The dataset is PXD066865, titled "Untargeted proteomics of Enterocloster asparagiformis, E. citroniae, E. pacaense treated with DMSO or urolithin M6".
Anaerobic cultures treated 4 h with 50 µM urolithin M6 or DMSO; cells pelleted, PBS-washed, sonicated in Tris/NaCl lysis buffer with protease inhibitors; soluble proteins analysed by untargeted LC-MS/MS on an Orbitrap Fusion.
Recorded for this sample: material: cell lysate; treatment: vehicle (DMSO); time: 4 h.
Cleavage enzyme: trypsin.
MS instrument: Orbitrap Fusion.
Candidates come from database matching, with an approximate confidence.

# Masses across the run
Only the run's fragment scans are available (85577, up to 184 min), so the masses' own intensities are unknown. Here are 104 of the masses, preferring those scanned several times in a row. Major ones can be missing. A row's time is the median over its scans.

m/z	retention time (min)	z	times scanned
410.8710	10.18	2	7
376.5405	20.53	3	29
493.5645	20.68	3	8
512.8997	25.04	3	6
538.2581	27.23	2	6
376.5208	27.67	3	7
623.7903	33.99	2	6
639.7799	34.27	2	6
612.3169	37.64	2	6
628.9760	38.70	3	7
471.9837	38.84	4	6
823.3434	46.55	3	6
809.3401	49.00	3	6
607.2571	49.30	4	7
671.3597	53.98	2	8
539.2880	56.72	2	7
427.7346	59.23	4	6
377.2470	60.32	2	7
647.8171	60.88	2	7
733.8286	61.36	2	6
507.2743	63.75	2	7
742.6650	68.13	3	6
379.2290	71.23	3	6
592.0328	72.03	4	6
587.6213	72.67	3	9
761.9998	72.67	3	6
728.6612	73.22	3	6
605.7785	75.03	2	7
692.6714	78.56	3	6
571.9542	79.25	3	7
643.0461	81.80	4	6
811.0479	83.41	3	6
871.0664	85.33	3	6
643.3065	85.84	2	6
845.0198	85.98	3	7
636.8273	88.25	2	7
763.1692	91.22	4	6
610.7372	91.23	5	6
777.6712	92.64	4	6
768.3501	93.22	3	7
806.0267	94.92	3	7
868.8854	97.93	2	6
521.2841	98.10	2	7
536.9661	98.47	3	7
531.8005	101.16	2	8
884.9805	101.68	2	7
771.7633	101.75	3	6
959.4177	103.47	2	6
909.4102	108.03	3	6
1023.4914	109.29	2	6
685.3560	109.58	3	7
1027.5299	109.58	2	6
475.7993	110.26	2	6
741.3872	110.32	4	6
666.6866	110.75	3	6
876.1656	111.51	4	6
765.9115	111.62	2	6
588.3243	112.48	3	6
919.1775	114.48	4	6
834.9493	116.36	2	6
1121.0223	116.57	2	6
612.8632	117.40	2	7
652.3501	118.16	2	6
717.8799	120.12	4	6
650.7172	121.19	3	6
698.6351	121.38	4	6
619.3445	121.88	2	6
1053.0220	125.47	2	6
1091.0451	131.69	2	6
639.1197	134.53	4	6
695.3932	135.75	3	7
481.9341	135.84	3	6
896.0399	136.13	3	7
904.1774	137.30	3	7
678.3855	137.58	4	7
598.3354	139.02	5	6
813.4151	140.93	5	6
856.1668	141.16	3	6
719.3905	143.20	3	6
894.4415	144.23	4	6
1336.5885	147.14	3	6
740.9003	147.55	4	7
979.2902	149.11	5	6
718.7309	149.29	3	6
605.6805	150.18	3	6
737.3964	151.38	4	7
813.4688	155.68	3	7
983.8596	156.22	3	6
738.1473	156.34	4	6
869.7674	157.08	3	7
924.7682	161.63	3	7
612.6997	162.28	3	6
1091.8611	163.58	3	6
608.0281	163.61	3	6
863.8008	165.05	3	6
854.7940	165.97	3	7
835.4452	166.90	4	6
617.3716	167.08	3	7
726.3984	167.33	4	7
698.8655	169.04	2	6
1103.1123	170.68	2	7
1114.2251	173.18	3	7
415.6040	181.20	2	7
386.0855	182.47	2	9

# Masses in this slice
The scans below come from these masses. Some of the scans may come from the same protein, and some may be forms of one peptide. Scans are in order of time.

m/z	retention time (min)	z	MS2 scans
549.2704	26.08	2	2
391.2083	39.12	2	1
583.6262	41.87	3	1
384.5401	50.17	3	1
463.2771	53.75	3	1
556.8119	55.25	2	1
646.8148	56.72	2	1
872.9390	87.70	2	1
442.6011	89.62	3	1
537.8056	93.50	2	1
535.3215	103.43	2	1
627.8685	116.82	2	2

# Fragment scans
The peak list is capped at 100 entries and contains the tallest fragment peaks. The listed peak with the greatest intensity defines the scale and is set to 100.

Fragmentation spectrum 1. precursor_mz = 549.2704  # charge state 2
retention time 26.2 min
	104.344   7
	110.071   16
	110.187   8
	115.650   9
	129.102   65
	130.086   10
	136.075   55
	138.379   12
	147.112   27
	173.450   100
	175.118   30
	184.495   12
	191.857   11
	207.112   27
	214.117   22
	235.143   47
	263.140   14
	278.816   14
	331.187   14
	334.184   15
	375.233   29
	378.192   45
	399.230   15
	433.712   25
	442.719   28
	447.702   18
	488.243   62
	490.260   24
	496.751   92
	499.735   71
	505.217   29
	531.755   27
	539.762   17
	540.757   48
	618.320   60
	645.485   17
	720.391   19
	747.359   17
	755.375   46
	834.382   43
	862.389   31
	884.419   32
Sequence: VNEHQDSLR (very high)
Protein: 6-phosphogluconate dehydrogenase, decarboxylating (gndA, A0A3E2VEC0, Enterocloster citroniae)
Peak annotations: 175.118 (y1+); 375.233 (y3+); 490.260 (y4+); 618.320 (y5+); 755.375 (y6+); 378.192 (y6++); 884.419 (y7+); 499.735 (y8++); 214.117 (b2+); 433.712 (y7-H2O++); 540.757 (parent-NH3++); 110.071 (imm. H)

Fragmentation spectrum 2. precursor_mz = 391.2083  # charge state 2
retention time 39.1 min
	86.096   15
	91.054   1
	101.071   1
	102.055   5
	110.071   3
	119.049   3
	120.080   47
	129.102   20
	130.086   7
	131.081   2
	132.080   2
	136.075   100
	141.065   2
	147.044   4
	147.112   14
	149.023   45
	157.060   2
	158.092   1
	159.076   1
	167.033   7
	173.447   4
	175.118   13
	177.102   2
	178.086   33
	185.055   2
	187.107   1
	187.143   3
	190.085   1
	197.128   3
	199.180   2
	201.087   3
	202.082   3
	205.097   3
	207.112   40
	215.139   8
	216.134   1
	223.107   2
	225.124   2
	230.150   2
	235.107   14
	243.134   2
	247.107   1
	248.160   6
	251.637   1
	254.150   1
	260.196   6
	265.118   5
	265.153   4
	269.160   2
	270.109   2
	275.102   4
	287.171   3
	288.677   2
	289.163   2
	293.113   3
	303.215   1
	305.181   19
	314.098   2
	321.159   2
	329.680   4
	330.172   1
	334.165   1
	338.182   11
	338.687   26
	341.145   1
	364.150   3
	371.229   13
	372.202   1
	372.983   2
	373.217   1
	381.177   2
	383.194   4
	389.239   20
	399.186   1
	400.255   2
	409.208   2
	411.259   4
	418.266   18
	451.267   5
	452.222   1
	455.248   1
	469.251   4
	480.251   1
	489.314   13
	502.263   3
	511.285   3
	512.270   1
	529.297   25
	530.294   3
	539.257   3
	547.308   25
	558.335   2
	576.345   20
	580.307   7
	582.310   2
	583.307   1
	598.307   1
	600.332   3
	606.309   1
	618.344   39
Sequence: YAEIGTK (very high)
Protein: Probable tRNA sulfurtransferase (thiI, C0CX14, [Clostridium] asparagiforme)
Peak annotations: 147.112 (y1+); 248.160 (y2+); 305.181 (y3+); 418.266 (y4+); 547.308 (y5+); 618.344 (y6+); 235.107 (b2+); 364.150 (b3+); 129.102 (y1-H2O+); 130.086 (y1-NH3+); 230.150 (y2-H2O+); 287.171 (y3-H2O+); 400.255 (y4-H2O+); 529.297 (y5-H2O+); 265.153 (y5-H2O++); 600.332 (y6-H2O+); 207.112 (a2+); 131.081 (int. GT-CO); 141.065 (int. GT-H2O); 159.076 (int. GT); 201.087 (int. AE); 215.139 (int. EI-CO); 225.124 (int. EI-H2O); 243.134 (int. EI); 86.096 (imm. L/I); 102.055 (imm. E); 136.075 (imm. Y)

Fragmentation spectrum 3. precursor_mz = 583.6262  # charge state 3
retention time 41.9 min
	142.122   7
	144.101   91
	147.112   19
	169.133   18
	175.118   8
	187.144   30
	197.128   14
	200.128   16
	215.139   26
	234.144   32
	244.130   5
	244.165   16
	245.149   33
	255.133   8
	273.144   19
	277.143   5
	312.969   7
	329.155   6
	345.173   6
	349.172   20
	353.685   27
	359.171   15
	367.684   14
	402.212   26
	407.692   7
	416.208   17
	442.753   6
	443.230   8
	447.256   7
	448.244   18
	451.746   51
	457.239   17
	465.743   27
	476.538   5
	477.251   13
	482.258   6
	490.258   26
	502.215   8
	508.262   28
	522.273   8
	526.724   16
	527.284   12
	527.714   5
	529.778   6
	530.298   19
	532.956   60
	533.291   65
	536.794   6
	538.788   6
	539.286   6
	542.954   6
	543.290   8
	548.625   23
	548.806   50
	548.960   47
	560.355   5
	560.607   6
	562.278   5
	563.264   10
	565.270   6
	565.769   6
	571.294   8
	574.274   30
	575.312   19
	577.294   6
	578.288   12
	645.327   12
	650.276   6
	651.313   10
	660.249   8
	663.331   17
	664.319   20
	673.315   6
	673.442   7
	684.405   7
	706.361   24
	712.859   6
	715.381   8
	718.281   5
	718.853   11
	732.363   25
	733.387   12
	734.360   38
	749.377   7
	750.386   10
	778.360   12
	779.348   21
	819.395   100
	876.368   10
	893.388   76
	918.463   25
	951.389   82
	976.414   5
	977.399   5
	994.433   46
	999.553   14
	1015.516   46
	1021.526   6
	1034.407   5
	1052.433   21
Sequence: RGDKNYPVSSDQINR (very high)
Protein: Probable tRNA sulfurtransferase (thiI, C0CX14, [Clostridium] asparagiforme)
Peak annotations: 175.118 (y1+); 645.327 (y5+); 732.363 (y6+); 819.395 (y7+); 918.463 (y8+); 1015.516 (y9+); 508.262 (y9++); 329.155 (b3+); 571.294 (b5+); 734.360 (b6+); 367.684 (b6++); 416.208 (b7++); 465.743 (b8++); 277.143 (b5-H2O++); 359.171 (b6-NH3++); 407.692 (b7-NH3++); 706.361 (a6+)

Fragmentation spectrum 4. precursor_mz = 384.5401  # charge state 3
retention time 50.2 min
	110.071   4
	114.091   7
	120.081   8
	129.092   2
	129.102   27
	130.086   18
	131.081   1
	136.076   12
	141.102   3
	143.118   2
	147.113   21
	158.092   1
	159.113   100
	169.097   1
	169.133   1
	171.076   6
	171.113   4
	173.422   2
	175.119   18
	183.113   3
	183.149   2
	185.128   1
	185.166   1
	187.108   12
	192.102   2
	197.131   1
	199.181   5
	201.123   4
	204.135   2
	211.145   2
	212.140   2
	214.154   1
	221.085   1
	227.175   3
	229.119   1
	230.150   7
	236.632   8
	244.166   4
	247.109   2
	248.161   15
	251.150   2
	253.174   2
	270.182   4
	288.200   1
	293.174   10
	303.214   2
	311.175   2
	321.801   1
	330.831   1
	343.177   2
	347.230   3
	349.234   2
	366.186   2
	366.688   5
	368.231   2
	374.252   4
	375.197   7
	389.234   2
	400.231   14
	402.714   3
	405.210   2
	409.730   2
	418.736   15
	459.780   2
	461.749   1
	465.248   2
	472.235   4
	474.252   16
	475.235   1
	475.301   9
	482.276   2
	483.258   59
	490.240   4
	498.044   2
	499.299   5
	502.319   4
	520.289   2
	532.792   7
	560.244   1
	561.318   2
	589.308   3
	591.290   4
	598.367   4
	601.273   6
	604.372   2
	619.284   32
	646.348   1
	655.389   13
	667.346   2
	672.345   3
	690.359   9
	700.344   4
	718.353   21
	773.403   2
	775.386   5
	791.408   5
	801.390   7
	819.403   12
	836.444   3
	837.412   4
Sequence: SVEGRFEVTK (high)
Protein: Probable tRNA sulfurtransferase (thiI, C0CX14, [Clostridium] asparagiforme)
Peak annotations: 147.113 (y1+); 248.161 (y2+); 347.230 (y3+); 418.736 (y7++); 483.258 (y8++); 532.792 (y9++); 187.108 (b2+); 129.102 (y1-H2O+); 130.086 (y1-NH3+); 230.150 (y2-H2O+); 409.730 (y7-H2O++); 474.252 (y8-H2O++); 169.097 (b2-H2O+); 159.113 (a2+); 183.113 (int. VT-H2O); 201.123 (int. VT); 229.119 (int. VE); 490.240 (int. EGRF); 120.081 (imm. F)
Probably co-isolated: IGVVPQR, 2+, precursor 384.74. Ions: 171.113 (b2+); 175.119 (y1+); 270.182 (b3+); 400.231 (y3+); 499.299 (y4+); 598.367 (y5+); 655.389 (y6+)

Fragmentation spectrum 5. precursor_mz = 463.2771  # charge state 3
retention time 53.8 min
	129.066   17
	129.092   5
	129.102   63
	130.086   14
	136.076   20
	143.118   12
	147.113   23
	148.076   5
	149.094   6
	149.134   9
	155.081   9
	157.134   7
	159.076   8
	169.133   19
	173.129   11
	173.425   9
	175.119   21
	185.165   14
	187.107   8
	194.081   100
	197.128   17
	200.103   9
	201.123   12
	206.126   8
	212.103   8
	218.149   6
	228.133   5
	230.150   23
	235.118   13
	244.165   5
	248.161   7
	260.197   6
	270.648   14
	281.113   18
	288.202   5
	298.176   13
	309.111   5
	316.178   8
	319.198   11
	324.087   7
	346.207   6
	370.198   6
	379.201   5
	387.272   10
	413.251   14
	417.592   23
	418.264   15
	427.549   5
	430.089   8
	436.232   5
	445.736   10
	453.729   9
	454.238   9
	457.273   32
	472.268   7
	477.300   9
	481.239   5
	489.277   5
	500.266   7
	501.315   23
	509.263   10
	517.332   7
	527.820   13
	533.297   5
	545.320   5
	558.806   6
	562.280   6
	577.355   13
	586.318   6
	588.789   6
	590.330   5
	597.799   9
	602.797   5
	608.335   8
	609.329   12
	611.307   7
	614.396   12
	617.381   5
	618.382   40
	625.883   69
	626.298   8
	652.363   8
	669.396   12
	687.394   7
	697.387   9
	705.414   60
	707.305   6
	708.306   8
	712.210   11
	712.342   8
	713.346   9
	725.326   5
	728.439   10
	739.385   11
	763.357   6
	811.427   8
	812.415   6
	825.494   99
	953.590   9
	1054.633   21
Sequence: HPVTKPNLNVIR (very high)
Protein: Probable tRNA sulfurtransferase (thiI, C0CX14, [Clostridium] asparagiforme)
Peak annotations: 175.119 (y1+); 288.202 (y2+); 387.272 (y3+); 501.315 (y4+); 614.396 (y5+); 728.439 (y6+); 825.494 (y7+); 413.251 (y7++); 953.590 (y8+); 477.300 (y8++); 1054.633 (y9+); 527.820 (y9++); 577.355 (y10++); 625.883 (y11++); 417.592 (y11+++); 235.118 (b2+); 316.178 (b3-H2O+); 545.320 (b5-H2O+); 379.201 (b7-NH3++); 457.273 (parent-H2O+++); 298.176 (int. PVT)

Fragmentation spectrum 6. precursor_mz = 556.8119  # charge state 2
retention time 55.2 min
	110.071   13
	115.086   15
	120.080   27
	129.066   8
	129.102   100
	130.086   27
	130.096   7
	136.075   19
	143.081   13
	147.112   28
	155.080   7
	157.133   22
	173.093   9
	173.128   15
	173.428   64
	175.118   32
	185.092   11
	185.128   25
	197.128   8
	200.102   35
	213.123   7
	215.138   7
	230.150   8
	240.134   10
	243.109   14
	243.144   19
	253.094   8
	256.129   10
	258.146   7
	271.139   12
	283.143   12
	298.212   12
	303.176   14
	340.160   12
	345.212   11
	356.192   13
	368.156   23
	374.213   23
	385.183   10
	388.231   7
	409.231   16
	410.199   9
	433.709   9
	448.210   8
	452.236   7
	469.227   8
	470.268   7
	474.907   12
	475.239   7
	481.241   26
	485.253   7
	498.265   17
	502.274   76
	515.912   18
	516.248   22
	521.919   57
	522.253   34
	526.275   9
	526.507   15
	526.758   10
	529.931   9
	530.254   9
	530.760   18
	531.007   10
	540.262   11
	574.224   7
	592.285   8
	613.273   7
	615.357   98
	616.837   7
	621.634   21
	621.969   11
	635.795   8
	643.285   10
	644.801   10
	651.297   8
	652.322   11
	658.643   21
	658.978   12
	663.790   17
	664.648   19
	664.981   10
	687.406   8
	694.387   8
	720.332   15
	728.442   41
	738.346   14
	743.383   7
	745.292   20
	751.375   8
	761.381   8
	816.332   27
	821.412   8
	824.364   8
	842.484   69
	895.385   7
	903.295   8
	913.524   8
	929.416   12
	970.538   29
Sequence: AAGANLIQAQR (very high)
Protein: 6-phosphogluconate dehydrogenase, decarboxylating (gndA, A0A3E2VEC0, Enterocloster citroniae)
Peak annotations: 175.118 (y1+); 303.176 (y2+); 374.213 (y3+); 502.274 (y4+); 615.357 (y5+); 728.442 (y6+); 842.484 (y7+); 913.524 (y8+); 970.538 (y9+); 143.081 (b2+); 200.102 (b3+); 271.139 (b4+); 385.183 (b5+); 498.265 (b6+); 368.156 (b5-NH3+); 481.241 (b6-NH3+); 115.086 (a2+); 243.144 (a4+); 470.268 (a6+); 243.109 (int. GAN); 356.192 (int. GANL)

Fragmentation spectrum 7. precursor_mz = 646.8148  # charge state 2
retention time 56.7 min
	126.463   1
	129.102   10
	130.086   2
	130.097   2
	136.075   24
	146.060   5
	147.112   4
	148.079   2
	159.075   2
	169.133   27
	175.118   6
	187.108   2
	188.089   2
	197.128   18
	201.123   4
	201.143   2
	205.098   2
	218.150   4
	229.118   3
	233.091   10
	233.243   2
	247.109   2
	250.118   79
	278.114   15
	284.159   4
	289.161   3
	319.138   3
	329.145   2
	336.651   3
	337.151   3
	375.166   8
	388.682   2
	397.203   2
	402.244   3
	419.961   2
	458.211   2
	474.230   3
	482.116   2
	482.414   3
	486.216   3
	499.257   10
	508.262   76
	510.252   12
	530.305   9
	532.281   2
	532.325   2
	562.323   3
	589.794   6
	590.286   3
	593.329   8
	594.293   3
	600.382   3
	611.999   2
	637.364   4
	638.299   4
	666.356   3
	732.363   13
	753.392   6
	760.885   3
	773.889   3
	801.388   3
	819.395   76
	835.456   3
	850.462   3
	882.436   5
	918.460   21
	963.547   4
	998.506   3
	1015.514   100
Relative to scan 3, this peptide measures about 456.24 Da lighter. Recurring here: scan 3's y1+, y6+, y7+, y8+, y9+ and y9++. Shifted by that mass: scan 3's b6+ to 278.114 (b2+ here).
Sequence: NYPVSSDQINR (very high)
Protein: Probable tRNA sulfurtransferase (thiI, C0CX14, [Clostridium] asparagiforme)
Peak annotations: 175.118 (y1+); 289.161 (y2+); 402.244 (y3+); 530.305 (y4+); 732.363 (y6+); 819.395 (y7+); 918.460 (y8+); 1015.514 (y9+); 508.262 (y9++); 589.794 (y10++); 278.114 (b2+); 375.166 (b3+); 474.230 (b4+); 801.388 (y7-H2O+); 499.257 (y9-H2O++); 250.118 (a2+); 638.299 (parent-NH3++); 169.133 (int. PV-CO); 187.108 (int. VS); 197.128 (int. PV); 284.159 (int. PVS); 486.216 (int. PVSSD); 136.075 (imm. Y)

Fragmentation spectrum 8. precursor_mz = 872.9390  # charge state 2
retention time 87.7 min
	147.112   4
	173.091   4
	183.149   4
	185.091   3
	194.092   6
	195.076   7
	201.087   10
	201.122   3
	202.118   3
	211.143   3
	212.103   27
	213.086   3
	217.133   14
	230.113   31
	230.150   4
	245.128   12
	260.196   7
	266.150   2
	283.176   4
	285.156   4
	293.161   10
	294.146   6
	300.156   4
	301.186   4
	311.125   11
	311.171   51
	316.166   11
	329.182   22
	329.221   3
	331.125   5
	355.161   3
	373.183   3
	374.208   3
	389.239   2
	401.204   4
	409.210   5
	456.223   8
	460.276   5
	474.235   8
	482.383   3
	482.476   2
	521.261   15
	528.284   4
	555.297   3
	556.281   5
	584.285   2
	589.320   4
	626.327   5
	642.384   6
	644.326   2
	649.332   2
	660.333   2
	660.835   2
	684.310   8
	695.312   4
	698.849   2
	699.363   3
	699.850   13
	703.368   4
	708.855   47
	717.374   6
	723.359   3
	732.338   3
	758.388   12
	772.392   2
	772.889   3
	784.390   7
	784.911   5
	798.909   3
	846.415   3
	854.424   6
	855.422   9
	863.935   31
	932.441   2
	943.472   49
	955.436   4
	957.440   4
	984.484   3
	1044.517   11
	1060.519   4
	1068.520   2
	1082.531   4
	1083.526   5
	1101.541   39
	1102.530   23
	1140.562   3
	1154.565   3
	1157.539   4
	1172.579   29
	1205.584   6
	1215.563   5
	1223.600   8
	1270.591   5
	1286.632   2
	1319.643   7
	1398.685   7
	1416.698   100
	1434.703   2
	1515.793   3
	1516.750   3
Sequence: QTVPFAGTPEQEAELK (very high)
Protein: NAD(P)H-dependent oxidoreductase subunit E (ABID13_003476, A0A3E2VQT6, Enterocloster citroniae)
Peak annotations: 147.112 (y1+); 260.196 (y2+); 389.239 (y3+); 460.276 (y4+); 589.320 (y5+); 717.374 (y6+); 846.415 (y7+); 943.472 (y8+); 1044.517 (y9+); 1101.541 (y10+); 1172.579 (y11+); 1319.643 (y12+); 660.333 (y12++); 1416.698 (y13+); 708.855 (y13++); 758.388 (y14++); 230.113 (b2+); 329.182 (b3+); 699.363 (y6-H2O+); 1083.526 (y10-H2O+); 1154.565 (y11-H2O+); 1398.685 (y13-H2O+); 699.850 (y13-H2O++); 212.103 (b2-H2O+); 213.086 (b2-NH3+); 311.171 (b3-H2O+); 409.210 (b4-NH3+); 555.297 (b5-H2O+); 556.281 (b5-NH3+); 626.327 (b6-H2O+); 202.118 (a2+); 301.186 (a3+); 863.935 (parent-H2O++); 173.091 (int. EA-CO); 201.087 (int. EA); 201.122 (int. TV); 217.133 (int. PF-CO); 245.128 (int. PF); 316.166 (int. PFA); 355.161 (int. PEQ); 474.235 (int. PFAGT); 660.835 (y12++ isotope)

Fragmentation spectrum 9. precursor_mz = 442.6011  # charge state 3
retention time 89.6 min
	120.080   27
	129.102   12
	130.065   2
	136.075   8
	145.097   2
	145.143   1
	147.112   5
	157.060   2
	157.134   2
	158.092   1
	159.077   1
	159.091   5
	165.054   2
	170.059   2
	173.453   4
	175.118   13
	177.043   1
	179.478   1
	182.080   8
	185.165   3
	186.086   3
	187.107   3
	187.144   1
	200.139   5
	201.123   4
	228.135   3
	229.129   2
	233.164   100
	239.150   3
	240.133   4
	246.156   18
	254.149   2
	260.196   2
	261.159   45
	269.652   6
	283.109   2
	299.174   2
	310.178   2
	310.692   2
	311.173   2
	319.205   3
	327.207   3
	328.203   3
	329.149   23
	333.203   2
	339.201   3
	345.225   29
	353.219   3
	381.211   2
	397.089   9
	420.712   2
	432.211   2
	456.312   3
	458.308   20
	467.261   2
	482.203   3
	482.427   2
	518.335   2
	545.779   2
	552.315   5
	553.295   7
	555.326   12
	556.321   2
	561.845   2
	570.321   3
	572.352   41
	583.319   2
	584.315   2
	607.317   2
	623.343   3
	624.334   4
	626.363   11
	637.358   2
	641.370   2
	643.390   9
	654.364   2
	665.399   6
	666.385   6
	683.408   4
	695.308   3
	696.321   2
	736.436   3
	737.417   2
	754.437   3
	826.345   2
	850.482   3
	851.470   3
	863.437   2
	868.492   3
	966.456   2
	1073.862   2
Sequence: QKVVDLANLVAR (very high)
Protein: Probable tRNA sulfurtransferase (thiI, C0CX14, [Clostridium] asparagiforme)
Peak annotations: 175.118 (y1+); 246.156 (y2+); 345.225 (y3+); 458.308 (y4+); 572.352 (y5+); 643.390 (y6+); 570.321 (b5+); 683.408 (b6+); 754.437 (b7+); 868.492 (b8+); 158.092 (y1-NH3+); 229.129 (y2-NH3+); 328.203 (y3-NH3+); 555.326 (y5-NH3+); 626.363 (y6-NH3+); 239.150 (b2-H2O+); 240.133 (b2-NH3+); 120.080 (b2-H2O++); 339.201 (b3-NH3+); 552.315 (b5-H2O+); 553.295 (b5-NH3+); 665.399 (b6-H2O+); 666.385 (b6-NH3+); 333.203 (b6-H2O++); 736.436 (b7-H2O+); 737.417 (b7-NH3+); 850.482 (b8-H2O+); 851.470 (b8-NH3+); 186.086 (int. AN); 200.139 (int. NL-CO); 228.135 (int. NL); 299.174 (int. LAN)

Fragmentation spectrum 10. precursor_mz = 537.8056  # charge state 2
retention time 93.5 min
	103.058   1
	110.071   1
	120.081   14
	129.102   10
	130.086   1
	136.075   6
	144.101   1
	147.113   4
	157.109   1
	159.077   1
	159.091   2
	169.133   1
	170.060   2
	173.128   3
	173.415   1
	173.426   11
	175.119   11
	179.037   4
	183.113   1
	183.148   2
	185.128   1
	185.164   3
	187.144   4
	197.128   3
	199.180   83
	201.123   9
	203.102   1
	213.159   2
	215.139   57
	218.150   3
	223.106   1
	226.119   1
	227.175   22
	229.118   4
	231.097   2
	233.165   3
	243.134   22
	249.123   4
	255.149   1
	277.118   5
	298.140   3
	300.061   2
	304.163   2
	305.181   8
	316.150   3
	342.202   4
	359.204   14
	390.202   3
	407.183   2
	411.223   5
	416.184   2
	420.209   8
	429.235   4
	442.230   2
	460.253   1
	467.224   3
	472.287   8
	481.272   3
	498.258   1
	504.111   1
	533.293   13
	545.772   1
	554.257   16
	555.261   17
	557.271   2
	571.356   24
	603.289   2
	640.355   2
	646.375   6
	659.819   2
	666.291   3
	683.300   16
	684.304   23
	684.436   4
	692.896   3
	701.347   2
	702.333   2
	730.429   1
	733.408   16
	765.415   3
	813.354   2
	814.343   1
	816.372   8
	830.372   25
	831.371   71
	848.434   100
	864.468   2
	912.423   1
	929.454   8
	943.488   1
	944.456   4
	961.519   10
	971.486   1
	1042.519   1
Sequence: LIDSILDSAK (very high)
Protein: 6-phosphogluconate dehydrogenase, decarboxylating (gndA, A0A3E2VEC0, Enterocloster citroniae)
Peak annotations: 147.113 (y1+); 218.150 (y2+); 305.181 (y3+); 420.209 (y4+); 533.293 (y5+); 646.375 (y6+); 733.408 (y7+); 848.434 (y8+); 961.519 (y9+); 227.175 (b2+); 342.202 (b3+); 429.235 (b4+); 129.102 (y1-H2O+); 130.086 (y1-NH3+); 201.123 (y2-NH3+); 411.223 (b4-H2O+); 199.180 (a2+); 298.140 (int. IDS-H2O); 316.150 (int. IDS)
Probably co-isolated: DLTEDKNIIVIPSR, 3+, precursor 538.30. Ions: 175.119 (y1+); 229.118 (b2+); 359.204 (y3+); 472.287 (y4+); 571.356 (y5+); 684.436 (y6+); 702.333 (b6+); 816.372 (b7+); 929.454 (b8+)

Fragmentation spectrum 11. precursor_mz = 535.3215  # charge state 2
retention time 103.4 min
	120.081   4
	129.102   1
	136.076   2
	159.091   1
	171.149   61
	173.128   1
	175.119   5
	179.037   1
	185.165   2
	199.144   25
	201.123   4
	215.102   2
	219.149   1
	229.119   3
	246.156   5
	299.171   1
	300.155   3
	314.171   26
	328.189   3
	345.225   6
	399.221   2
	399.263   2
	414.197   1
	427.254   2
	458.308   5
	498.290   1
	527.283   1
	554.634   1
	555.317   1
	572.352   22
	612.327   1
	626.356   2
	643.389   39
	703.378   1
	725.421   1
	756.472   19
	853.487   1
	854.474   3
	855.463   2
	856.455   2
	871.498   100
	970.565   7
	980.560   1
Relative to scan 9, the neutral mass is about 256.15 Da lighter. The peaks in common include scan 9's y1+, y2+, y3+, y4+, y5+ and y6+. Shifted by that mass: that scan's b5+ to 314.171 (b3+ here), b6+ to 427.254 (b4+ here), b7+ to 498.290 (b5+ here).
Sequence: VVDLANLVAR (very high)
Protein: Probable tRNA sulfurtransferase (thiI, C0CX14, [Clostridium] asparagiforme)
Peak annotations: 175.119 (y1+); 246.156 (y2+); 345.225 (y3+); 458.308 (y4+); 572.352 (y5+); 643.389 (y6+); 756.472 (y7+); 871.498 (y8+); 970.565 (y9+); 199.144 (b2+); 314.171 (b3+); 427.254 (b4+); 498.290 (b5+); 725.421 (b7+); 626.356 (y6-NH3+); 853.487 (y8-H2O+); 854.474 (y8-NH3+); 171.149 (a2+); 399.263 (a4+); 201.123 (int. DL-CO); 215.102 (int. VD); 229.119 (int. DL); 299.171 (int. LAN); 300.155 (int. DLA); 328.189 (int. VDL); 399.221 (int. VDLA); 414.197 (int. DLAN)

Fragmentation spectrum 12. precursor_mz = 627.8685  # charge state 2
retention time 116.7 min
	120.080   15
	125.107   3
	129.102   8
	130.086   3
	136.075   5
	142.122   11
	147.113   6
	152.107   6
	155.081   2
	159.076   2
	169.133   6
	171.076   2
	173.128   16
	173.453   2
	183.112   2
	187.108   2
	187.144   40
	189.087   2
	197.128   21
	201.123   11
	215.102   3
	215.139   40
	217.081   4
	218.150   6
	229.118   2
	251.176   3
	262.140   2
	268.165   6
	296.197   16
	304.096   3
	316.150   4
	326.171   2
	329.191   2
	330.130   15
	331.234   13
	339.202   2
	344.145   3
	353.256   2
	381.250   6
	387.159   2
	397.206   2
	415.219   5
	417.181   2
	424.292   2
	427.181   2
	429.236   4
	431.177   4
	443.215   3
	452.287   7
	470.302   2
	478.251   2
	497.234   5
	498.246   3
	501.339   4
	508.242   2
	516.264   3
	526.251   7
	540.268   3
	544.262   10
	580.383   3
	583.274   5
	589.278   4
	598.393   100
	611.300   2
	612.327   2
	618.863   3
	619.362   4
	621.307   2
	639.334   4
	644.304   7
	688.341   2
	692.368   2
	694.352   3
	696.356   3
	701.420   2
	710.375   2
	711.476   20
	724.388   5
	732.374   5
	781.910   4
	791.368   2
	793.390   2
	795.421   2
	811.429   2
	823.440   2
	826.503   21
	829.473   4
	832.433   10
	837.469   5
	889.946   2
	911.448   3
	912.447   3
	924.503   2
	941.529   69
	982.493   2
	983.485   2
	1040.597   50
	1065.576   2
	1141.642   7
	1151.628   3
Sequence: LTVDDIPGILAK (very high)
Protein: NAD(P)H-dependent oxidoreductase subunit E (ABID13_003476, A0A3E2VQT6, Enterocloster citroniae)
Peak annotations: 147.113 (y1+); 218.150 (y2+); 331.234 (y3+); 501.339 (y5+); 598.393 (y6+); 711.476 (y7+); 826.503 (y8+); 941.529 (y9+); 1040.597 (y10+); 1141.642 (y11+); 215.139 (b2+); 429.236 (b4+); 544.262 (b5+); 924.503 (b9+); 129.102 (y1-H2O+); 130.086 (y1-NH3+); 201.123 (y2-NH3+); 197.128 (b2-H2O+); 296.197 (b3-H2O+); 526.251 (b5-H2O+); 639.334 (b6-H2O+); 187.144 (a2+); 516.264 (a5+); 618.863 (parent-H2O++); 155.081 (int. PG); 187.108 (int. VD-CO); 215.102 (int. VD); 229.118 (int. DI); 268.165 (int. IPG); 316.150 (int. TVD); 326.171 (int. DIP); 330.130 (int. VDD); 344.145 (int. DDI); 381.250 (int. IPGI); 431.177 (int. TVDD); 443.215 (int. VDDI); 452.287 (int. PGILA); 619.362 (parent-H2O++ isotope)

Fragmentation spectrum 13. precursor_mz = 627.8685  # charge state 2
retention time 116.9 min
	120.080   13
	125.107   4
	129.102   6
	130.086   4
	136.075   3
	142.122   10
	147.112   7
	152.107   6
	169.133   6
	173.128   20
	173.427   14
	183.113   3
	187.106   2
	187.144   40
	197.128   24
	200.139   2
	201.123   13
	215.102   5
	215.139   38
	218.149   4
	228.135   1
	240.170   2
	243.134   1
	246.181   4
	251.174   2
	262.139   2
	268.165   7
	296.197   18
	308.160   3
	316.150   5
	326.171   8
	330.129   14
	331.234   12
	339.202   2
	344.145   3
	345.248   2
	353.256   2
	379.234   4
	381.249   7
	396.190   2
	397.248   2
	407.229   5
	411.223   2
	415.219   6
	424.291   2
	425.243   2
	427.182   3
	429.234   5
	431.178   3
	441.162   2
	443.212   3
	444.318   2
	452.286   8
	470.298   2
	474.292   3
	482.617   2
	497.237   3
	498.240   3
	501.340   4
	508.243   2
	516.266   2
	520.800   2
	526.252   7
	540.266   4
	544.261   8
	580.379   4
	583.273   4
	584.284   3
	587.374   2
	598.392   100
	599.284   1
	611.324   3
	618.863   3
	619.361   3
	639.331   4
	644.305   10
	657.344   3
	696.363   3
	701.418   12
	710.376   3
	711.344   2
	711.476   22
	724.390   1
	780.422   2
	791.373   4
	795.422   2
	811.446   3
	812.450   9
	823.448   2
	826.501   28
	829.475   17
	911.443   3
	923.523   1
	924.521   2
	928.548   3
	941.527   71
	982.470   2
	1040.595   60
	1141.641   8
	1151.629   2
Same precursor as scan 12 and at about the same time. The peaks in common include scan 12's y3+, y5+, y6+, y7+, y8+, y9+, y10+ and y11+.
Sequence: LTVDDIPGILAK (very high)
Protein: NAD(P)H-dependent oxidoreductase subunit E (ABID13_003476, A0A3E2VQT6, Enterocloster citroniae)
Peak annotations: 147.112 (y1+); 218.149 (y2+); 331.234 (y3+); 444.318 (y4+); 501.340 (y5+); 598.392 (y6+); 711.476 (y7+); 826.501 (y8+); 941.527 (y9+); 1040.595 (y10+); 520.800 (y10++); 1141.641 (y11+); 215.139 (b2+); 429.234 (b4+); 544.261 (b5+); 657.344 (b6+); 129.102 (y1-H2O+); 130.086 (y1-NH3+); 200.139 (y2-H2O+); 201.123 (y2-NH3+); 923.523 (y9-H2O+); 197.128 (b2-H2O+); 296.197 (b3-H2O+); 411.223 (b4-H2O+); 526.252 (b5-H2O+); 639.331 (b6-H2O+); 187.144 (a2+); 516.266 (a5+); 618.863 (parent-H2O++); 619.361 (parent-NH3++); 187.106 (int. VD-CO); 215.102 (int. VD); 268.165 (int. IPG); 316.150 (int. TVD); 326.171 (int. DIP); 330.129 (int. VDD); 344.145 (int. DDI); 381.249 (int. IPGI); 431.178 (int. TVDD); 443.212 (int. VDDI); 452.286 (int. PGILA)

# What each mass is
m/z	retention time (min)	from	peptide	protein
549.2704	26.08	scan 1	VNEHQDSLR	gndA
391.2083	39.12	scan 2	YAEIGTK	thiI
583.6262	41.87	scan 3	RGDKNYPVSSDQINR	thiI
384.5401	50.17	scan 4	SVEGRFEVTK	thiI
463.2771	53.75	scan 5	HPVTKPNLNVIR	thiI
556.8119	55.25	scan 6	AAGANLIQAQR	gndA
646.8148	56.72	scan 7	NYPVSSDQINR	thiI
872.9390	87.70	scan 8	QTVPFAGTPEQEAELK	NAD(P)H-dependent oxidoreductase subunit E (A0A3E2VQT6)
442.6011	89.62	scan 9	QKVVDLANLVAR	thiI
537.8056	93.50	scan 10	LIDSILDSAK	gndA
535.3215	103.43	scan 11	VVDLANLVAR	thiI
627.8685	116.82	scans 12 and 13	LTVDDIPGILAK	NAD(P)H-dependent oxidoreductase subunit E (A0A3E2VQT6)

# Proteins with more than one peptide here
- Scans 1, 6 and 10: 3 peptides of 6-phosphogluconate dehydrogenase, decarboxylating (gndA, A0A3E2VEC0, Enterocloster citroniae). These scans cover residues 249-258, 397-405 and 435-445 of its 472 residues.
- Scans 2, 3, 4, 5, 7, 9 and 11: 7 peptides of Probable tRNA sulfurtransferase (thiI, C0CX14, [Clostridium] asparagiforme). These scans cover residues 10-16, 37-46, 116-130, 224-235 and 355-366 of its 394 residues.
- Scans 8, 12 and 13: 2 peptides of NAD(P)H-dependent oxidoreductase subunit E (ABID13_003476, A0A3E2VQT6, Enterocloster citroniae). These scans cover residues 6-21 and 151-162 of its 164 residues.